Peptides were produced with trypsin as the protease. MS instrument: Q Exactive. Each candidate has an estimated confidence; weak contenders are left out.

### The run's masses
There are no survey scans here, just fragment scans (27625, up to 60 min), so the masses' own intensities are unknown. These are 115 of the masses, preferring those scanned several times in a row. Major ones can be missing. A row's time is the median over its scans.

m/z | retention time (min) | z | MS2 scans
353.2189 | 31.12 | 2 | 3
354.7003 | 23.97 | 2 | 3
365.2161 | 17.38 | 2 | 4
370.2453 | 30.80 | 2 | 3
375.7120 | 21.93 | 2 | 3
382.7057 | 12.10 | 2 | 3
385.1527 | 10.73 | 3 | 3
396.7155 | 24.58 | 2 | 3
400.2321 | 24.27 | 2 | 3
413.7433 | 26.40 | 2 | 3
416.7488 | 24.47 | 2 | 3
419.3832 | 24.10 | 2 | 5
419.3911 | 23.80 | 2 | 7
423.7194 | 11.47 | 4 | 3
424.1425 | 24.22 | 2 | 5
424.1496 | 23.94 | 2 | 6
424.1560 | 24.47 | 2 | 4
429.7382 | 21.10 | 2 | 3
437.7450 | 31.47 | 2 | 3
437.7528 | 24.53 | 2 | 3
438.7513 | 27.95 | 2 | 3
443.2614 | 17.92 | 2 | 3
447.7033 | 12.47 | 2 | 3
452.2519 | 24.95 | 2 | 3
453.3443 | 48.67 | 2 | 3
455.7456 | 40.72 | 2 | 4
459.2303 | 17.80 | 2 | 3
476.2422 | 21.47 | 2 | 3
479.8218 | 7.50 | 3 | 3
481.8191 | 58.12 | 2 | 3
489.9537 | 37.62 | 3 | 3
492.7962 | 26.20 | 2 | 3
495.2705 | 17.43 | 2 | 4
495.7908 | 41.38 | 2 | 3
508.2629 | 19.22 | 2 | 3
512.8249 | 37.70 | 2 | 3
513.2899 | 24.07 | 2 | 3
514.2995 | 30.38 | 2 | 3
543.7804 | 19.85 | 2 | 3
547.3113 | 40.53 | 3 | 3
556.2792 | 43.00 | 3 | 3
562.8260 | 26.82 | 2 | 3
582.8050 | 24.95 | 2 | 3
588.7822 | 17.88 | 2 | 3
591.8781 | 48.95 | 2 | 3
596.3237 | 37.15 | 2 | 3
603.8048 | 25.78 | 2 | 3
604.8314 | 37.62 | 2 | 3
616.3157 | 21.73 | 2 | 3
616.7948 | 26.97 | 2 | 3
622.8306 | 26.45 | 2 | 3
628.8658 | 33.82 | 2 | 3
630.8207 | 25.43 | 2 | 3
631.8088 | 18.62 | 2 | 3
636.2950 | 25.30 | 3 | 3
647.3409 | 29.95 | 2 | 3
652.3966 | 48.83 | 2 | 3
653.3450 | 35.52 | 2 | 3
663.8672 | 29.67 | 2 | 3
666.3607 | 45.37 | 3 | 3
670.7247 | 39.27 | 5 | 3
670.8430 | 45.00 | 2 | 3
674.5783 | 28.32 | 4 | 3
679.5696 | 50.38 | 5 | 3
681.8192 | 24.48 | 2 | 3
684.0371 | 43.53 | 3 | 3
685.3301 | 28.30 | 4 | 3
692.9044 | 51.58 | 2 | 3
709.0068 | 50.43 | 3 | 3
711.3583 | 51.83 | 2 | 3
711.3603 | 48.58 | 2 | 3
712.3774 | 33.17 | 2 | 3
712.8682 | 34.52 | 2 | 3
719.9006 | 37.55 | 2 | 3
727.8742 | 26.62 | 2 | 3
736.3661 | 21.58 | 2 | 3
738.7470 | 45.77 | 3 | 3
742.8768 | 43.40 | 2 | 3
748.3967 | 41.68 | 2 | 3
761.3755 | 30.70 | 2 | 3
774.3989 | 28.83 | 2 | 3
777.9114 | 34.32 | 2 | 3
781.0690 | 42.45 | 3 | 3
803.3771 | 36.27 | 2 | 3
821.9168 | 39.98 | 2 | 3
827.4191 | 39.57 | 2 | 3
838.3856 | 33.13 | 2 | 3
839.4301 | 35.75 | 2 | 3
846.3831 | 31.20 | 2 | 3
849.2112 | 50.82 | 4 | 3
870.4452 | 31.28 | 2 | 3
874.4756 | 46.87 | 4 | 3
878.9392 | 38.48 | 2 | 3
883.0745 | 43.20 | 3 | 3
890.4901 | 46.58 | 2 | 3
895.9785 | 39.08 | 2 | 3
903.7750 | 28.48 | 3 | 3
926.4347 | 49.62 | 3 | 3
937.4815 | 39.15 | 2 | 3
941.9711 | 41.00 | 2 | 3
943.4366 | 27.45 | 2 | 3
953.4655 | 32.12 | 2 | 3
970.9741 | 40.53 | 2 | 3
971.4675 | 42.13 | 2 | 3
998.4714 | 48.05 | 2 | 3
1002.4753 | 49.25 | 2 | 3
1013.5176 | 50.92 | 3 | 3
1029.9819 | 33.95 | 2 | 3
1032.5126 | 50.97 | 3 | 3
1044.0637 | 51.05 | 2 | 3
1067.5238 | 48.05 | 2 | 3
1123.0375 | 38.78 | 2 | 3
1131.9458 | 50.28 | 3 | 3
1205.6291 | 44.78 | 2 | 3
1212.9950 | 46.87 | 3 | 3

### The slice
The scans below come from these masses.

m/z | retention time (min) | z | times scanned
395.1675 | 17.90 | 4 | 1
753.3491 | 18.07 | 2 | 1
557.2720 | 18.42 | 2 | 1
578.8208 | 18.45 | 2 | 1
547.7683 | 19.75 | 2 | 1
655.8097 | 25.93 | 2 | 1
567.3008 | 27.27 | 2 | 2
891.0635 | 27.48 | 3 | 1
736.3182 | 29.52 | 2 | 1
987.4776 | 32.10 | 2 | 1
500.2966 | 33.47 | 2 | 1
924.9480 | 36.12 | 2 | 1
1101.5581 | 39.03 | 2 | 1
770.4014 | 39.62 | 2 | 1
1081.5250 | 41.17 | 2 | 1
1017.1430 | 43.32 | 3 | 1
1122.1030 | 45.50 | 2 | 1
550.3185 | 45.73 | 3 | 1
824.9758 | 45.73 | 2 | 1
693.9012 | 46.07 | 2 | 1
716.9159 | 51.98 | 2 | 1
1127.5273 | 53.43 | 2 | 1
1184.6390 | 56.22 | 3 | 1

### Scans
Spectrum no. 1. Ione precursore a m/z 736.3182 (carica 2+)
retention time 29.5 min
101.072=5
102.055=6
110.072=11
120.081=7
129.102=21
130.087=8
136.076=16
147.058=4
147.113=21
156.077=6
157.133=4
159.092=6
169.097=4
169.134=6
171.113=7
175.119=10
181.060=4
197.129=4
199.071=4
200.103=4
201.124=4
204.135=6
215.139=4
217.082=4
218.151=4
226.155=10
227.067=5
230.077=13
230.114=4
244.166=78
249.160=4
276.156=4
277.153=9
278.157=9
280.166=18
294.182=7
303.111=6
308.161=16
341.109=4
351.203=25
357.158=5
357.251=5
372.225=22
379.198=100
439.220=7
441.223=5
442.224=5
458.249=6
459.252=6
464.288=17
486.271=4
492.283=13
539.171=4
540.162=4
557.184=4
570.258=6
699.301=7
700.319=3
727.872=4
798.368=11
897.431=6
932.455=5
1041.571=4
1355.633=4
Top hit: EDNDTVVEMYEK
Estimated probability: 0.99
Labelled peaks: 129.102 -> y1-H2O; 147.113 -> y1; 136.076 -> imm. Y; 798.368 -> y6; 130.087 -> y1-NH3; 699.301 -> y5; 439.220 -> y3; 897.431 -> y7; 102.055 -> a1; 570.258 -> y4; 227.067 -> b2-H2O; 557.184 -> b5-H2O; 217.082 -> a2; 276.156 -> y2; 341.109 -> b3-H2O

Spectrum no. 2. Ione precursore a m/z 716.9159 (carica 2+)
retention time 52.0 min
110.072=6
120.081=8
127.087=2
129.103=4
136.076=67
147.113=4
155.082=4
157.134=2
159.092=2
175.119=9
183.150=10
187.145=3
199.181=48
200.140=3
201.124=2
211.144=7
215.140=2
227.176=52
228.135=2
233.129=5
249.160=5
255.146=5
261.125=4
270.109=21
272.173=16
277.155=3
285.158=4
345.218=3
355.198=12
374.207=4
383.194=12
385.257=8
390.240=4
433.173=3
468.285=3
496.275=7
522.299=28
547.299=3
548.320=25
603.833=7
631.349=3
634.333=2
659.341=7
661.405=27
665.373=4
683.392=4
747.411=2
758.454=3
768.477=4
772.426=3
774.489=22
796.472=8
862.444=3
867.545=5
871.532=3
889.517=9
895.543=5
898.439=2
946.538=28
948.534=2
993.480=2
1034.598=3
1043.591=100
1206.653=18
Top hit: LLYPGDILYIPR
Estimated probability: 0.99
Labelled peaks: 1043.591 -> y9; 136.076 -> imm. Y; 227.176 -> b2; 199.181 -> a2; 522.299 -> y9 2+; 946.538 -> y8; 661.405 -> y5; 548.320 -> y4; 774.489 -> y6; 270.109 -> int(PGD); 1206.653 -> y10; 272.173 -> y2; 383.194 -> int(PGDI); 183.150 -> int(IP-CO); 889.517 -> y7; 175.119 -> y1; 385.257 -> y3; 496.275 -> int(PGDIL); 659.341 -> b6; 603.833 -> y10 2+; 211.144 -> int(IP); 233.129 -> int(YP-CO); 255.146 -> y2-NH3; 249.160 -> int(LY-CO); 155.082 -> int(PG); 390.240 -> b3; 261.125 -> int(YP); 374.207 -> int(LYP); 772.426 -> b7; 433.173 -> int(YPGD); 631.349 -> a6; 277.155 -> int(LY); 127.087 -> int(PG-CO)

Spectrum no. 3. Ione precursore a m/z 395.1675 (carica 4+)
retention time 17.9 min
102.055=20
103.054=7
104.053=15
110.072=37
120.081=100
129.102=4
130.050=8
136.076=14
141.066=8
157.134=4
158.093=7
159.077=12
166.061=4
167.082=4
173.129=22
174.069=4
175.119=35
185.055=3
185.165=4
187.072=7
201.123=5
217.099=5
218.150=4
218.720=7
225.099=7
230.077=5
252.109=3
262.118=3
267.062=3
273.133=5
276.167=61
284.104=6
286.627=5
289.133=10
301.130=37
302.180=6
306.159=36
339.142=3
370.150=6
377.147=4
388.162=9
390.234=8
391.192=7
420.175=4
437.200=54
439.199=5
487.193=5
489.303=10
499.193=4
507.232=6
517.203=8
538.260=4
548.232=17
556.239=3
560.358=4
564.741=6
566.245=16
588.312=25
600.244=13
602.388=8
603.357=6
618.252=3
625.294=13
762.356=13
Top hit: unidentified

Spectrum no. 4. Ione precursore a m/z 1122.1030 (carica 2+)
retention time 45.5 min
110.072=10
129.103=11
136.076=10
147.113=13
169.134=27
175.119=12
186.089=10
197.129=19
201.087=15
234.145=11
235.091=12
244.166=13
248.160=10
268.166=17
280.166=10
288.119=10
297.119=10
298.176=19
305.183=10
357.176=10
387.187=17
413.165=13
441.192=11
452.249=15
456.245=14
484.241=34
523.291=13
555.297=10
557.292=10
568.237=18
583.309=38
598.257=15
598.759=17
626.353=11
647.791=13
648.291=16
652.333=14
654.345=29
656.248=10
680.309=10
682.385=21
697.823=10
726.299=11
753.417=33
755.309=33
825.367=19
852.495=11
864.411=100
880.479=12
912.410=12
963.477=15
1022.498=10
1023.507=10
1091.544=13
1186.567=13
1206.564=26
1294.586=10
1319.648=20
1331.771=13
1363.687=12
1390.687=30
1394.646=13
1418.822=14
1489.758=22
Top hit: LSN(deam)HDTGVSPLAAVGVEYALTK
Estimated probability: 0.65
Other possibilities: something else (prob. 0.35)
Labelled peaks: 825.367 -> b8; 568.237 -> b5; 147.113 -> y1; 1331.771 -> y13; 1363.687 -> b14; 912.410 -> b9; 880.479 -> y8; 129.103 -> y1-H2O; 726.299 -> b7; 136.076 -> imm. Y; 110.072 -> imm. H; 248.160 -> y2

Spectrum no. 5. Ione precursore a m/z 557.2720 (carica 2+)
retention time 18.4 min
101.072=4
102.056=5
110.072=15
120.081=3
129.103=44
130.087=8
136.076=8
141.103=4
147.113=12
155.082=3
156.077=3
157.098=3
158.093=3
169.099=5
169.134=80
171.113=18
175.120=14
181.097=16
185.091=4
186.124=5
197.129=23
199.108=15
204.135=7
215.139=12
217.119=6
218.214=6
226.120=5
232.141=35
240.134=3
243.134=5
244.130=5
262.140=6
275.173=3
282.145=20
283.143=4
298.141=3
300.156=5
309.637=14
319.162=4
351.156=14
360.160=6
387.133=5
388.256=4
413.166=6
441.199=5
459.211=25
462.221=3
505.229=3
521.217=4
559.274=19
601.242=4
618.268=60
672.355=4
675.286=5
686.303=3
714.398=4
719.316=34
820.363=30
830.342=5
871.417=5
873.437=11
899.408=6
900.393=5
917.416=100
Top hit: PVPTTPC(pam)DGR
Estimated probability: 0.99
Labelled peaks: 917.416 -> y8; 169.134 -> a2; 618.268 -> y5; 232.141 -> y2; 719.316 -> y6; 820.363 -> y7; 459.211 -> y8 2+; 197.129 -> b2; 282.145 -> int(PTT-H2O); 171.113 -> int(PT-CO); 181.097 -> int(PT-H2O); 199.108 -> int(PT); 351.156 -> y6-H2O 2+; 175.120 -> y1; 309.637 -> y5 2+; 360.160 -> y6 2+; 899.408 -> y8-H2O; 900.393 -> y8-NH3; 387.133 -> int(PC(pam)D); 300.156 -> int(PTT); 601.242 -> y5-NH3; 521.217 -> y4; 158.093 -> y1-NH3

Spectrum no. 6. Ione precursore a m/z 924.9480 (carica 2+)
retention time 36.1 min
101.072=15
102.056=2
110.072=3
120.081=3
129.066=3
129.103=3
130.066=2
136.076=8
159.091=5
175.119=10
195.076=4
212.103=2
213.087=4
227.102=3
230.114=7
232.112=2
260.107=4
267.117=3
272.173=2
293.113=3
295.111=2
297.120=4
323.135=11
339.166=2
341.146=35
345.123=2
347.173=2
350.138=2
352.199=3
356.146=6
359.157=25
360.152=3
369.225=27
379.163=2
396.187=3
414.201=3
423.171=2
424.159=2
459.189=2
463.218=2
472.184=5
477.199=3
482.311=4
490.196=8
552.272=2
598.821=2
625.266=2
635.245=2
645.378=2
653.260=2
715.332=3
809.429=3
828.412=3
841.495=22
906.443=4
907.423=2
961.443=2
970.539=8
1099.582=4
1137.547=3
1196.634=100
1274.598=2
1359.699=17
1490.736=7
Top hit: ETQMYPEEPVYLPPR
Estimated probability: 0.99
Labelled peaks: 1196.634 -> y10; 341.146 -> b3-H2O; 369.225 -> y3; 359.157 -> b3; 841.495 -> y7; 1359.699 -> y11; 101.072 -> imm. Q; 175.119 -> y1; 490.196 -> b4; 970.539 -> y8; 136.076 -> imm. Y; 230.114 -> int(TQ); 1490.736 -> y12; 356.146 -> int(PEE); 472.184 -> b4-H2O; 1099.582 -> y9; 213.087 -> b2-H2O; 482.311 -> y4; 260.107 -> int(QM); 352.199 -> y3-NH3; 227.102 -> int(PE); 267.117 -> int(MY-CO); 715.332 -> int(PEEPVY); 423.171 -> int(QMY); 212.103 -> int(TQ-H2O); 645.378 -> y5; 102.056 -> a1; 635.245 -> b5-H2O; 272.173 -> y2; 653.260 -> b5; 598.821 -> y10 2+; 625.266 -> a5; 295.111 -> int(MY); 232.112 -> int(QM-CO)

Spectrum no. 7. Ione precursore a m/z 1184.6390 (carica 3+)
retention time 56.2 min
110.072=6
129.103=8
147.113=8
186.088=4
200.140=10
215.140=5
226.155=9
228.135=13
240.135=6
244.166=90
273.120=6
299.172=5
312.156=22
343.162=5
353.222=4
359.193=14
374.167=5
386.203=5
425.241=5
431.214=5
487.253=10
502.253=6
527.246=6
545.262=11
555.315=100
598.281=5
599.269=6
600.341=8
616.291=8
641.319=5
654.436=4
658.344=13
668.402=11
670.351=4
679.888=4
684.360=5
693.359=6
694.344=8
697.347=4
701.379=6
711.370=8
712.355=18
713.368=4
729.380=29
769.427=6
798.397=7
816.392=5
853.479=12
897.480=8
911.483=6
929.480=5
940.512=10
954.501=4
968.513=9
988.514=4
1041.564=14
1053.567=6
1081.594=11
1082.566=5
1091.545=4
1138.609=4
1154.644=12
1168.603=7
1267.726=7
Top hit: NISTELAPAAIGPYVQGVDLGSMIITSGQIPVDPK
Estimated probability: 0.90
Labelled peaks: 555.315 -> y5; 244.166 -> y2; 729.380 -> b7; 312.156 -> int(PVD); 712.355 -> b7-NH3; 359.193 -> y3; 1041.564 -> y10; 228.135 -> b2; 658.344 -> b6; 1154.644 -> y11; 853.479 -> y8; 1081.594 -> b11; 545.262 -> b5; 668.402 -> y6; 940.512 -> y9; 200.140 -> a2; 226.155 -> y2-H2O; 968.513 -> b10; 711.370 -> b7-H2O; 129.103 -> y1-H2O; 147.113 -> y1; 1267.726 -> y12; 527.246 -> b5-H2O; 240.135 -> int(APA); 273.120 -> int(SGQ); 386.203 -> int(SGQI); 641.319 -> b6-NH3; 374.167 -> int(TSGQ); 425.241 -> int(IPVD); 299.172 -> int(GQI); 431.214 -> int(ISTE); 215.140 -> int(IT); 1138.609 -> b12; 186.088 -> int(QG); 353.222 -> int(LAPA)

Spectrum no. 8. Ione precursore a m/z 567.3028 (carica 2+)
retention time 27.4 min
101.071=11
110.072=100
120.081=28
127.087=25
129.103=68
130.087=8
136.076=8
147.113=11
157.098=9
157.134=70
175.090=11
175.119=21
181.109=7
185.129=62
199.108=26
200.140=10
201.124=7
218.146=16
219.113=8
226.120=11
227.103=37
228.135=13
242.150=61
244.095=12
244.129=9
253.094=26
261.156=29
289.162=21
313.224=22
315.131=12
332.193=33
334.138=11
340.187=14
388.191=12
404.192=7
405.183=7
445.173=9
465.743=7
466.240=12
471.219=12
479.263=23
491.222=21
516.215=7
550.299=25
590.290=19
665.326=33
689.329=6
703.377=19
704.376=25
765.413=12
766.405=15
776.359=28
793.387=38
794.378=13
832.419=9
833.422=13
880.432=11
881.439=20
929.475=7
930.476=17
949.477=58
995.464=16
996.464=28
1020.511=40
Top hit: IAGVQDAFANK
Estimated probability: 0.99
Labelled peaks: 157.134 -> a2; 129.103 -> y1-H2O; 185.129 -> b2; 242.150 -> b3; 949.477 -> y9; 1020.511 -> y10; 793.387 -> y7; 332.193 -> y3; 665.326 -> y6; 261.156 -> y2; 776.359 -> y7-NH3; 120.081 -> imm. F; 550.299 -> y5; 479.263 -> y4; 228.135 -> int(VQ); 244.095 -> int(QD); 315.131 -> int(QDA); 466.240 -> y9-H2O 2+; 388.191 -> y7-H2O 2+; 334.138 -> int(DAF); 101.071 -> imm. Q; 147.113 -> y1; 200.140 -> int(VQ-CO); 157.098 -> int(GV); 244.129 -> y2-NH3; 130.087 -> y1-NH3; 219.113 -> int(AF); 404.192 -> int(AFAN)

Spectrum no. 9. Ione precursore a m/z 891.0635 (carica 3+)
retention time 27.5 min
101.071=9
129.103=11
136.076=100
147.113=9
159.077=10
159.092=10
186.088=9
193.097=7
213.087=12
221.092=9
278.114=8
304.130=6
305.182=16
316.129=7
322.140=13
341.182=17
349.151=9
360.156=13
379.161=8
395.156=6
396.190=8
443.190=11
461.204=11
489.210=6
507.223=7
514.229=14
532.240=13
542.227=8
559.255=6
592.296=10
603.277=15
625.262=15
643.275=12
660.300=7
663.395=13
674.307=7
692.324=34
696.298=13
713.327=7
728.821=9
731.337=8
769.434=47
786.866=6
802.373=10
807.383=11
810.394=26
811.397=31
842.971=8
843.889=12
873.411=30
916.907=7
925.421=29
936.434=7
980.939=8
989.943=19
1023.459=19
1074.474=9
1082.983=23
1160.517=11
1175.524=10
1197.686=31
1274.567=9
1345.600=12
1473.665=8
Top hit: TGYGQWEYNVQANHSESQGTEGTK
Estimated probability: 0.99
Labelled peaks: 136.076 -> imm. Y; 925.421 -> y17 2+; 1082.983 -> y19 2+; 989.943 -> y18 2+; 1023.459 -> y10; 305.182 -> y3; 322.140 -> b3; 843.889 -> y16 2+; 1345.600 -> y13; 1160.517 -> y11; 129.103 -> y1-H2O; 807.383 -> y8; 592.296 -> y6; 1175.524 -> y21 2+; 159.092 -> imm. W; 159.077 -> b2; 186.088 -> int(GQ); 1274.567 -> y12; 349.151 -> int(YGQ); 101.071 -> imm. Q; 728.821 -> y14-NH3 2+; 221.092 -> int(GY); 147.113 -> y1; 1074.474 -> y19-NH3 2+; 980.939 -> y18-H2O 2+; 379.161 -> b4; 278.114 -> int(YN); 1473.665 -> y14; 316.129 -> int(WE); 507.223 -> b5; 936.434 -> y9; 193.097 -> int(GY-CO); 916.907 -> y17-NH3 2+; 786.866 -> y15 2+; 304.130 -> b3-H2O; 489.210 -> b5-H2O

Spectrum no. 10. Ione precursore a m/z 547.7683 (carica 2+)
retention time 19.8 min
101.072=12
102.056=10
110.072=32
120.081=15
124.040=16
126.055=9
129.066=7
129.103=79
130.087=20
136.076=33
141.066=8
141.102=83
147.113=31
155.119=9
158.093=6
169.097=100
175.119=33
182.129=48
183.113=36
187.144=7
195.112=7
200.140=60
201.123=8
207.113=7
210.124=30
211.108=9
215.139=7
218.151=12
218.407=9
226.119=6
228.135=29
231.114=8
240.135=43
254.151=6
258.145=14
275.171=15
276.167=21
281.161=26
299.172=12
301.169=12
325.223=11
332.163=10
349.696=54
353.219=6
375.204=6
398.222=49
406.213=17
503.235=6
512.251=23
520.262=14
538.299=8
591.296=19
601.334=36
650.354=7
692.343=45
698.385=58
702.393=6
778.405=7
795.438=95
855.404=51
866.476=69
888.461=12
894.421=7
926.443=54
Top hit: APAYTANMGAK
Estimated probability: 0.99
Labelled peaks: 169.097 -> b2; 141.102 -> a2; 129.103 -> y1-H2O; 200.140 -> y2-H2O; 926.443 -> y9; 855.404 -> y8; 692.343 -> y7; 240.135 -> b3; 136.076 -> imm. Y; 147.113 -> y1; 512.251 -> y10 2+; 130.087 -> y1-NH3; 591.296 -> y6; 406.213 -> y4; 275.171 -> y3; 258.145 -> y3-NH3; 218.151 -> y2; 332.163 -> int(PAY); 201.123 -> y2-NH3

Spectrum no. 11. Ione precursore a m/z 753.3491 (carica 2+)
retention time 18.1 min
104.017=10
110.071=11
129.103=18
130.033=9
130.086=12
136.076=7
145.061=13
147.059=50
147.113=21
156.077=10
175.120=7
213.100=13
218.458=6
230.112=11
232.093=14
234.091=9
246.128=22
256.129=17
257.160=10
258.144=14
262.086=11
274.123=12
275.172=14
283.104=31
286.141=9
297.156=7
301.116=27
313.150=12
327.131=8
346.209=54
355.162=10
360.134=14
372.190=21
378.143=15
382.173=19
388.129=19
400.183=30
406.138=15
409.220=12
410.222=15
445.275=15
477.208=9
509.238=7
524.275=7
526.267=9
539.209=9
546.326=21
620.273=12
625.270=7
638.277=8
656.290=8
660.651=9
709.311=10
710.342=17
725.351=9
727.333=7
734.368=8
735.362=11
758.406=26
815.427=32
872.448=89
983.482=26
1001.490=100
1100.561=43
Top hit: SGSC(pam)VEGGPDTVAQK
Estimated probability: 0.99
Labelled peaks: 1001.490 -> y10; 872.448 -> y9; 346.209 -> y3; 1100.561 -> y11; 815.427 -> y8; 983.482 -> y10-H2O; 758.406 -> y7; 246.128 -> int(C(pam)V-CO); 546.326 -> y5; 147.113 -> y1; 388.129 -> b4-H2O; 129.103 -> y1-H2O; 378.143 -> a4; 445.275 -> y4; 406.138 -> b4; 258.144 -> y2-NH3; 275.172 -> y2; 232.093 -> b3; 145.061 -> b2; 130.086 -> y1-NH3; 274.123 -> int(C(pam)V); 262.086 -> int(SC(pam)); 257.160 -> y2-H2O; 234.091 -> int(SC(pam)-CO); 286.141 -> int(VEG); 327.131 -> int(GGPD)

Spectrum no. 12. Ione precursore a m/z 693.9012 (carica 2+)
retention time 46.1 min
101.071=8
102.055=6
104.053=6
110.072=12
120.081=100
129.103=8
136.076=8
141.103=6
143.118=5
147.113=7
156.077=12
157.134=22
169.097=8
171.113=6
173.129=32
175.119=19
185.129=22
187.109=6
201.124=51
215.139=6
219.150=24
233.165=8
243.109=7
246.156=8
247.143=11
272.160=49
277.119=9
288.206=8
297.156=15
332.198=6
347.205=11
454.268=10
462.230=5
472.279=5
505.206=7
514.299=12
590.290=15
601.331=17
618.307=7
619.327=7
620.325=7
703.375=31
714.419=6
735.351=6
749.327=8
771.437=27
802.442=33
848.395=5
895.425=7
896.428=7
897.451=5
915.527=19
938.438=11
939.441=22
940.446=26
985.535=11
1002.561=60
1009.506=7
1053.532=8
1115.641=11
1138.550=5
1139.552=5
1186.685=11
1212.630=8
Top hit: SLAISLVLQDTAR
Estimated probability: 0.99
Labelled peaks: 1002.561 -> y9; 201.124 -> b2; 272.160 -> b3; 802.442 -> y7; 173.129 -> a2; 703.375 -> y6; 157.134 -> int(LA-CO); 185.129 -> int(LA); 175.119 -> y1; 915.527 -> y8; 590.290 -> y5; 347.205 -> y3; 985.535 -> y9-NH3; 1186.685 -> y11; 1115.641 -> y10; 454.268 -> b5-H2O; 246.156 -> y2; 101.071 -> imm. Q; 472.279 -> b5; 462.230 -> y4

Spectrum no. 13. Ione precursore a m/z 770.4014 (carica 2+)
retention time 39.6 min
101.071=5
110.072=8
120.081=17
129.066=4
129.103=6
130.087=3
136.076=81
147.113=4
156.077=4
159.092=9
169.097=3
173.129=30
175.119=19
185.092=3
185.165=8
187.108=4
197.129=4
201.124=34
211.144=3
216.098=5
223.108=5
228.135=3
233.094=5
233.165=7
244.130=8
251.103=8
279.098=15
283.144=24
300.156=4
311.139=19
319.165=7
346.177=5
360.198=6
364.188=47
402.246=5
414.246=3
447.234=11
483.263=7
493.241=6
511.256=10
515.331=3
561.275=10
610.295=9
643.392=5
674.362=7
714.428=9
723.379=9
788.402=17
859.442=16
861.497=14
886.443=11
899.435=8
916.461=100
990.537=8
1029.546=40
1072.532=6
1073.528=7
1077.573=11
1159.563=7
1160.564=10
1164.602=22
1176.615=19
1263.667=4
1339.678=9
Top hit: SIYFIGANLNSGQR
Estimated probability: 0.99
Labelled peaks: 916.461 -> y9; 136.076 -> imm. Y; 364.188 -> b3; 1029.546 -> y10; 201.124 -> b2; 173.129 -> a2; 283.144 -> int(YF-CO); 311.139 -> int(YF); 175.119 -> y1; 1176.615 -> y11; 120.081 -> imm. F; 788.402 -> y7; 859.442 -> y8; 447.234 -> y4; 561.275 -> y5; 511.256 -> b4; 1339.678 -> y12; 899.435 -> y9-NH3; 483.263 -> a4; 674.362 -> y6; 360.198 -> y3; 493.241 -> b4-H2O; 346.177 -> b3-H2O; 101.071 -> imm. Q; 228.135 -> int(NL)
Probable second peptide in the scan: GASYSWYLYSANR (2+), giving 129.066 -> b2; 216.098 -> b3; 610.295 -> y5; 723.379 -> y6; 886.443 -> y7; 1159.563 -> y9

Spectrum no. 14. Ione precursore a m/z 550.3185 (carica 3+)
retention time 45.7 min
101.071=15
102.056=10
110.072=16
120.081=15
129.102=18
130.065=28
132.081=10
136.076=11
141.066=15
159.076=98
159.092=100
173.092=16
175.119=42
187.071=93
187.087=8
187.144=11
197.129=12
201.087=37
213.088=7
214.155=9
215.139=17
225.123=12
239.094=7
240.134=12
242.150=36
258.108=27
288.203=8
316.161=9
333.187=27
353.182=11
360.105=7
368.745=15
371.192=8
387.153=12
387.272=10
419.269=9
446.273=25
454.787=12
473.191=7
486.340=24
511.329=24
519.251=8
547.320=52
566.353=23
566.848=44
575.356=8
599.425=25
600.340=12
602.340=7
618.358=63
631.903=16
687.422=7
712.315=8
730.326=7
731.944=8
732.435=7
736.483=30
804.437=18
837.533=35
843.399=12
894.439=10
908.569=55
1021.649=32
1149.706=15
Top hit: DAAEIQLATHLVVLR
Estimated probability: 0.99
Labelled peaks: 159.076 -> a2; 187.071 -> b2; 908.569 -> y8; 566.848 -> y10-NH3 2+; 175.119 -> y1; 201.087 -> int(AE); 242.150 -> int(IQ); 837.533 -> y7; 1021.649 -> y9; 736.483 -> y6; 258.108 -> b3; 599.425 -> y5; 446.273 -> y8-NH3 2+; 511.329 -> y9 2+; 486.340 -> y4; 566.353 -> y10-H2O 2+; 110.072 -> imm. H; 173.092 -> int(AT); 631.903 -> y11 2+; 1149.706 -> y10; 368.745 -> y6 2+; 101.071 -> imm. Q; 454.787 -> y8 2+; 387.153 -> b4; 353.182 -> int(EIQ-H2O); 387.272 -> y3; 102.056 -> imm. E; 214.155 -> int(IQ-CO); 419.269 -> y7 2+; 288.203 -> y2; 731.944 -> y13 2+; 575.356 -> y10 2+; 371.192 -> int(EIQ); 687.422 -> y12-H2O 2+

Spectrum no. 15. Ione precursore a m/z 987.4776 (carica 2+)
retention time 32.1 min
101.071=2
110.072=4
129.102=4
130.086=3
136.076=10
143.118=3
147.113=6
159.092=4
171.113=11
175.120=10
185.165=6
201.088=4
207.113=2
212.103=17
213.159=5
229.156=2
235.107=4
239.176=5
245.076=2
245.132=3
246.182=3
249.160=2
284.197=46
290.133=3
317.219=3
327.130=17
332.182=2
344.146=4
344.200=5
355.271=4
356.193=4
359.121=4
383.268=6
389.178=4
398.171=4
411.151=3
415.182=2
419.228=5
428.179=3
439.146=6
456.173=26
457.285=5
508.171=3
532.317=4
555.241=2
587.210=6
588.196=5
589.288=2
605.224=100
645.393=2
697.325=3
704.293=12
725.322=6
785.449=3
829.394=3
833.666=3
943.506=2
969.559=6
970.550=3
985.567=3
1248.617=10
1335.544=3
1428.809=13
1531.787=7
Top hit: unidentified

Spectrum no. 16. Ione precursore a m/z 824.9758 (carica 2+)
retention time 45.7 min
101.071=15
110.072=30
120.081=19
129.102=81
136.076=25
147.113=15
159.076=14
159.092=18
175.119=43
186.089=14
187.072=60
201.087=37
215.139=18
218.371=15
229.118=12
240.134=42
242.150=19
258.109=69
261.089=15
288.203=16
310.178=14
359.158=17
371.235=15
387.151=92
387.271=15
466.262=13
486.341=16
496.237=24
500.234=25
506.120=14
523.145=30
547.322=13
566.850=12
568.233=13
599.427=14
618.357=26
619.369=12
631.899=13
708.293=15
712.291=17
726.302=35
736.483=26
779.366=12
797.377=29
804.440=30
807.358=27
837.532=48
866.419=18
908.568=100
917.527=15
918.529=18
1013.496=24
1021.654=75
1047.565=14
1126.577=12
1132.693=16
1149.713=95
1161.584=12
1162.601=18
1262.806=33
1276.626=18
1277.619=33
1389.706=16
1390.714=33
The same neutral mass as scan 14, in a different charge state and at about the same time. Shared peaks include that scan's y4, y5, y6, y7, y8, y9, y10 and y11 2+.
Top hit: DAAEIQLATHLVVLR
Estimated probability: 0.99
Labelled peaks: 908.568 -> y8; 1149.713 -> y10; 387.151 -> b4; 1021.654 -> y9; 258.109 -> b3; 187.072 -> b2; 837.532 -> y7; 175.119 -> y1; 201.087 -> int(AE); 1262.806 -> y11; 110.072 -> imm. H; 736.483 -> y6; 500.234 -> b5; 242.150 -> int(IQ); 359.158 -> a4; 288.203 -> y2; 1132.693 -> y10-NH3; 486.341 -> y4; 387.271 -> y3; 101.071 -> imm. Q; 159.076 -> a2; 599.427 -> y5; 631.899 -> y11 2+; 566.850 -> y10-NH3 2+
Probable second peptide in the scan: EKLDDELWATLSAR (2+), giving 547.322 -> y5; 618.357 -> y6; 804.440 -> y7; 917.527 -> y8; 1161.584 -> y10; 1276.626 -> y11; 1389.706 -> y12

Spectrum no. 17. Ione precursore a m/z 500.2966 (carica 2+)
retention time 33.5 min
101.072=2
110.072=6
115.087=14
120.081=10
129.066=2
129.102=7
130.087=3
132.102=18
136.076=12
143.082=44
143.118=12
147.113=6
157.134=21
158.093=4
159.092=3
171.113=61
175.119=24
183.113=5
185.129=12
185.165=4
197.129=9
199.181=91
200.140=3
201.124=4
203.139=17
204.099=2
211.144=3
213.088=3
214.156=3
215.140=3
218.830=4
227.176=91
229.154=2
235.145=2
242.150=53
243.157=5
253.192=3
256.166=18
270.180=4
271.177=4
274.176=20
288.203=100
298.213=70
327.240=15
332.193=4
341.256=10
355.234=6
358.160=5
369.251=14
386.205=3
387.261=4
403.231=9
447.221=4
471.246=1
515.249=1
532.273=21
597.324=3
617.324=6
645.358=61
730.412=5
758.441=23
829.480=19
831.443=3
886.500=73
Top hit: IGAIIEDIR
Estimated probability: 0.99
Labelled peaks: 288.203 -> y2; 199.181 -> int(II-CO); 227.176 -> int(II); 886.500 -> y8; 298.213 -> int(AII); 645.358 -> y5; 171.113 -> b2; 242.150 -> b3; 175.119 -> y1; 758.441 -> y6; 532.273 -> y4; 157.134 -> int(AI-CO); 829.480 -> y7; 327.240 -> a4; 143.118 -> a2; 185.129 -> int(AI); 403.231 -> y3; 355.234 -> b4; 358.160 -> int(IED); 271.177 -> y2-NH3; 158.093 -> y1-NH3; 214.156 -> a3; 386.205 -> y3-NH3; 101.072 -> int(GA-CO); 129.066 -> int(GA); 471.246 -> int(IIED); 515.249 -> y4-NH3

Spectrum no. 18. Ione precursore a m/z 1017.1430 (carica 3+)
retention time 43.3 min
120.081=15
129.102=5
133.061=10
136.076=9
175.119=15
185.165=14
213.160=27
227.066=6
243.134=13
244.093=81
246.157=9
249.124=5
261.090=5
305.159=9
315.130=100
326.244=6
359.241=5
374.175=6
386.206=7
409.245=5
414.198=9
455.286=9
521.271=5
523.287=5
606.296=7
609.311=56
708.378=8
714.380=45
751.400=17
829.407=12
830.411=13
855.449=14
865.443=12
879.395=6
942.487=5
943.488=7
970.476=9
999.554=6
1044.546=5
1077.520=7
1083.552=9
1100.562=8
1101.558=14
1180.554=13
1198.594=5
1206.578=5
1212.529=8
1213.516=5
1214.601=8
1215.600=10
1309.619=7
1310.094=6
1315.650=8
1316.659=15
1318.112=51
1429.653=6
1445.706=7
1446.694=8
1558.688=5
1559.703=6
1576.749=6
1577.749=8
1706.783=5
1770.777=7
Top hit: DQAVPPTINLDNPDEGC(pam)DLDFVPHEAR with an M+1 precursor
Estimated probability: 0.99
Labelled peaks: 315.130 -> b3; 244.093 -> b2; 609.311 -> y5; 1318.112 -> y23 2+; 175.119 -> y1; 120.081 -> imm. F; 855.449 -> y7; 970.476 -> y8; 1083.552 -> y9; 414.198 -> b4; 305.159 -> y5 2+; 246.157 -> y2; 708.378 -> y6; 1770.777 -> y15; 386.206 -> a4; 1429.653 -> y12; 227.066 -> b2-NH3; 1559.703 -> y13 13C; 523.287 -> int(PPTIN); 409.245 -> int(PPTI); 1198.594 -> y10; 1558.688 -> y13

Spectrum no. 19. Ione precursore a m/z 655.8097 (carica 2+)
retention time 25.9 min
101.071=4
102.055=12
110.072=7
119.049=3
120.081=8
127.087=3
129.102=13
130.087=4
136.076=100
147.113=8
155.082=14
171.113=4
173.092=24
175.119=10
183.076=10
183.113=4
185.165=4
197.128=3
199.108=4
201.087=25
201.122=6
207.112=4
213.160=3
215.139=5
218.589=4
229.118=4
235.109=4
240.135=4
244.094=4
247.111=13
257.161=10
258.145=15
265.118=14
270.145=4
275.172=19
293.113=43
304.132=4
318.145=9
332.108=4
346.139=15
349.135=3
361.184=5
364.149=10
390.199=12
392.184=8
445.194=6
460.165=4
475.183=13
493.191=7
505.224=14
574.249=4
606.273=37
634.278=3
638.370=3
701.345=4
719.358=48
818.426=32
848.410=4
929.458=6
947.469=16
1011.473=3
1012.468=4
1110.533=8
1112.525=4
Top hit: EAYEVLTDDQK
Estimated probability: 0.99
Labelled peaks: 136.076 -> imm. Y; 719.358 -> y6; 293.113 -> int(YE); 606.273 -> y5; 818.426 -> y7; 201.087 -> b2; 173.092 -> a2; 275.172 -> y2; 947.469 -> y8; 346.139 -> b3-H2O; 258.145 -> y2-NH3; 505.224 -> y4; 265.118 -> int(YE-CO); 475.183 -> b4-H2O; 129.102 -> y1-H2O; 390.199 -> y3; 102.055 -> a1; 364.149 -> b3; 257.161 -> y2-H2O; 183.076 -> b2-H2O; 1110.533 -> y9; 147.113 -> y1; 392.184 -> int(YEV); 493.191 -> b4; 929.458 -> y8-H2O; 201.122 -> int(EV-CO); 445.194 -> int(LTDD); 215.139 -> int(LT); 229.118 -> int(EV); 101.071 -> imm. Q; 244.094 -> int(DQ); 332.108 -> int(TDD); 207.112 -> int(AY-CO); 460.165 -> int(TDDQ); 185.165 -> int(VL-CO); 235.109 -> int(AY); 130.087 -> y1-NH3; 574.249 -> b5-H2O; 701.345 -> y6-H2O; 197.128 -> int(LT-H2O); 213.160 -> int(VL)

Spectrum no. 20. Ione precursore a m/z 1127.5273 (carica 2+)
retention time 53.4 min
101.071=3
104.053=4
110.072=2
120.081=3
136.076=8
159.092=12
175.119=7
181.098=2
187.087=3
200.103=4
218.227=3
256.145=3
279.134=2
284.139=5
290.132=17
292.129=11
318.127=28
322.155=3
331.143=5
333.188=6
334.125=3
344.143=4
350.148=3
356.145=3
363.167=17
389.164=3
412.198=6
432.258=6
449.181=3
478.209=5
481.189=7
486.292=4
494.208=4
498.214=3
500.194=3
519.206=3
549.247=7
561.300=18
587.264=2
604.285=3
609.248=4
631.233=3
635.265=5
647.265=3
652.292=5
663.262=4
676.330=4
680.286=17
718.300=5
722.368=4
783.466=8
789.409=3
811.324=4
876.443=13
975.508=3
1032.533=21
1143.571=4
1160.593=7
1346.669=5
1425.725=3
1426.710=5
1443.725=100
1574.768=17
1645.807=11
Top hit: MWYQAMPWQGVSLDEVSAR
Estimated probability: 0.99
Labelled peaks: 1443.725 -> y13; 318.127 -> b2; 1032.533 -> y10; 561.300 -> y5; 363.167 -> int(YQA); 680.286 -> b5; 290.132 -> a2; 1574.768 -> y14; 876.443 -> y8; 159.092 -> imm. W; 292.129 -> int(YQ); 1645.807 -> y15; 136.076 -> imm. Y; 481.189 -> b3; 1160.593 -> y11; 175.119 -> y1; 549.247 -> int(WYQA); 412.198 -> int(PWQ); 432.258 -> y4; 333.188 -> y3; 478.209 -> int(WYQ); 1346.669 -> y12; 331.143 -> int(QAM); 1426.710 -> y13-NH3; 284.139 -> int(PW); 652.292 -> a5; 1143.571 -> y11-NH3; 200.103 -> int(QA); 811.324 -> b6; 609.248 -> b4; 104.053 -> imm. M; 722.368 -> y13 2+; 494.208 -> int(YQAM); 663.262 -> b5-NH3; 344.143 -> int(DEV); 676.330 -> y6; 256.145 -> int(PW-CO); 101.071 -> imm. Q; 1425.725 -> y13-H2O; 975.508 -> y9; 789.409 -> y7; 322.155 -> int(WY-CO); 350.148 -> int(WY)

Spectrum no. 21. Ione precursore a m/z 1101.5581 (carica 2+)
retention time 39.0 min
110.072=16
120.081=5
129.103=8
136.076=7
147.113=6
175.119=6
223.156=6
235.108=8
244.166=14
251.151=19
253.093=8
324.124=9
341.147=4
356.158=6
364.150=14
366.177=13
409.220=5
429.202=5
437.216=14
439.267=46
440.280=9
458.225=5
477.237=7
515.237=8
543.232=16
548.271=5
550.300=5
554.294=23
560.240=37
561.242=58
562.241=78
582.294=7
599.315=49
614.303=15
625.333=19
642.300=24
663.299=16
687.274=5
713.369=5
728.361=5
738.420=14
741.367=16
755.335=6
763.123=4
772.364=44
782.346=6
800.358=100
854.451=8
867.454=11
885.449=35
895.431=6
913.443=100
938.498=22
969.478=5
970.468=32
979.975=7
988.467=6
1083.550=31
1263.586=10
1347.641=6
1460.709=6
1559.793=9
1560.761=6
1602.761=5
Top hit: no confident match
Part of the spectrum fits: GQYGHVVIDMYPLEPGSNPK (2+), giving 147.113 -> y1; 244.166 -> y2; 543.232 -> b5; 599.315 -> y6; 642.300 -> b6; 728.361 -> y7; 741.367 -> b7; 854.451 -> b8; 938.498 -> y9; 969.478 -> b9; 1263.586 -> b11; 1460.709 -> y13; 1602.761 -> b14

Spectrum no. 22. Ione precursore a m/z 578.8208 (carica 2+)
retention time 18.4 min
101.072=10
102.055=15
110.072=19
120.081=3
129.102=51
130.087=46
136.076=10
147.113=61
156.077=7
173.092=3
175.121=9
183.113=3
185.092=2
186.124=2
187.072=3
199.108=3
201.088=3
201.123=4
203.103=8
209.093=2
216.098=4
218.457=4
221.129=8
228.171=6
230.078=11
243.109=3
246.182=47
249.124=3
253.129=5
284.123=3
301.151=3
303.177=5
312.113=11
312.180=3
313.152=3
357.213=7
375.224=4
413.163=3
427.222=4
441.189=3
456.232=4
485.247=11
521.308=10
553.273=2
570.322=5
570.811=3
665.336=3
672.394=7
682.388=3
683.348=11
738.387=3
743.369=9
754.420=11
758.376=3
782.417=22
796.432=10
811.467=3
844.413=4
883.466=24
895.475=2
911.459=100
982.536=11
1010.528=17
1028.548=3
Top hit: DNVRPTVEVK
Estimated probability: 0.99
Labelled peaks: 911.459 -> b8; 147.113 -> y1; 129.102 -> y1-H2O; 246.182 -> y2; 130.087 -> y1-NH3; 883.466 -> a8; 782.417 -> b7; 1010.528 -> b9; 102.055 -> imm. E; 754.420 -> a7; 230.078 -> b2; 982.536 -> a9; 485.247 -> b4; 683.348 -> b6; 521.308 -> y9 2+; 357.213 -> y3-H2O; 672.394 -> y6; 228.171 -> y2-H2O; 456.232 -> b8 2+; 427.222 -> int(PTVE); 375.224 -> y3; 201.123 -> int(TV); 665.336 -> b6-H2O; 183.113 -> int(TV-H2O); 301.151 -> a3; 199.108 -> int(PT); 811.467 -> y7-NH3

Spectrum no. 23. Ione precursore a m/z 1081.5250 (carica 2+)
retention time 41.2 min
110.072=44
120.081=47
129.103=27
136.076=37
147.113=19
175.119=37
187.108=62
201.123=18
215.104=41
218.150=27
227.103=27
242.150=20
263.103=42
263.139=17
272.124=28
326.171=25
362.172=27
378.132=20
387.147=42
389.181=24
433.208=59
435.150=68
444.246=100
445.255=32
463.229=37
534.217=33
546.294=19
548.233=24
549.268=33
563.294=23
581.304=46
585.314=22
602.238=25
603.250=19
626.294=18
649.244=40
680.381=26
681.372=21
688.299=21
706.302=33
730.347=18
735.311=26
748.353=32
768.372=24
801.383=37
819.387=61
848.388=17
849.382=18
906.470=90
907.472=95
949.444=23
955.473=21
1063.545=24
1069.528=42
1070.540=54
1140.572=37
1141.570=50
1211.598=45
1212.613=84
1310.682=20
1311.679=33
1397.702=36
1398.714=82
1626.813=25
Top hit: DVGDFDISVAAYPEVHPEAK with an M+3 precursor
Estimated probability: 0.99
Labelled peaks: 444.246 -> y4; 907.472 -> y8 13C; 906.470 -> y8; 1398.714 -> y13 13C; 435.150 -> int(GDFD); 187.108 -> a2; 1070.540 -> y9 13C; 1141.570 -> y10 13C; 120.081 -> imm. F; 581.304 -> y5; 1211.598 -> y11; 110.072 -> imm. H; 387.147 -> b4; 1069.528 -> y9; 215.104 -> b2; 649.244 -> b6; 463.229 -> int(PEVH); 136.076 -> imm. Y; 1140.572 -> y10; 1397.702 -> y13; 1311.679 -> y12 13C; 534.217 -> b5; 272.124 -> b3; 129.103 -> y1-H2O; 218.150 -> y2; 680.381 -> y6; 326.171 -> int(PEV); 563.294 -> y5-H2O; 1310.682 -> y12; 242.150 -> int(VAA); 378.132 -> int(DFD); 147.113 -> y1; 849.382 -> b16-H2O 2+; 201.123 -> y2-NH3

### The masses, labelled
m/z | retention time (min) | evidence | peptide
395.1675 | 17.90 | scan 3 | unassigned
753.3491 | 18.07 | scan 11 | SGSC(pam)VEGGPDTVAQK
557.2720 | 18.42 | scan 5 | PVPTTPC(pam)DGR
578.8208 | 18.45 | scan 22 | DNVRPTVEVK
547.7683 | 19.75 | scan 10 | APAYTANMGAK
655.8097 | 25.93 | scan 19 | EAYEVLTDDQK
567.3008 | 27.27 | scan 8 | IAGVQDAFANK
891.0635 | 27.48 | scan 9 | TGYGQWEYNVQANHSESQGTEGTK
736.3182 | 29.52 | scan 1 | EDNDTVVEMYEK
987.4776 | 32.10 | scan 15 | unassigned
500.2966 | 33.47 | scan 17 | IGAIIEDIR
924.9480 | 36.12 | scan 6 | ETQMYPEEPVYLPPR
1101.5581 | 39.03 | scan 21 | unassigned
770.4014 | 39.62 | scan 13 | SIYFIGANLNSGQR
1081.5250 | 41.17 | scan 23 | DVGDFDISVAAYPEVHPEAK with an M+3 precursor
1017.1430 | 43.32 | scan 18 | DQAVPPTINLDNPDEGC(pam)DLDFVPHEAR with an M+1 precursor
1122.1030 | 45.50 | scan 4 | LSN(deam)HDTGVSPLAAVGVEYALTK (uncertain)
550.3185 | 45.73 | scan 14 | DAAEIQLATHLVVLR
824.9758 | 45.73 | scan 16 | DAAEIQLATHLVVLR
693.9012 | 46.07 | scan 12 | SLAISLVLQDTAR
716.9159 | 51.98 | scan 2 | LLYPGDILYIPR
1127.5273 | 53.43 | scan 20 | MWYQAMPWQGVSLDEVSAR
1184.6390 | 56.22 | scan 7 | NISTELAPAAIGPYVQGVDLGSMIITSGQIPVDPK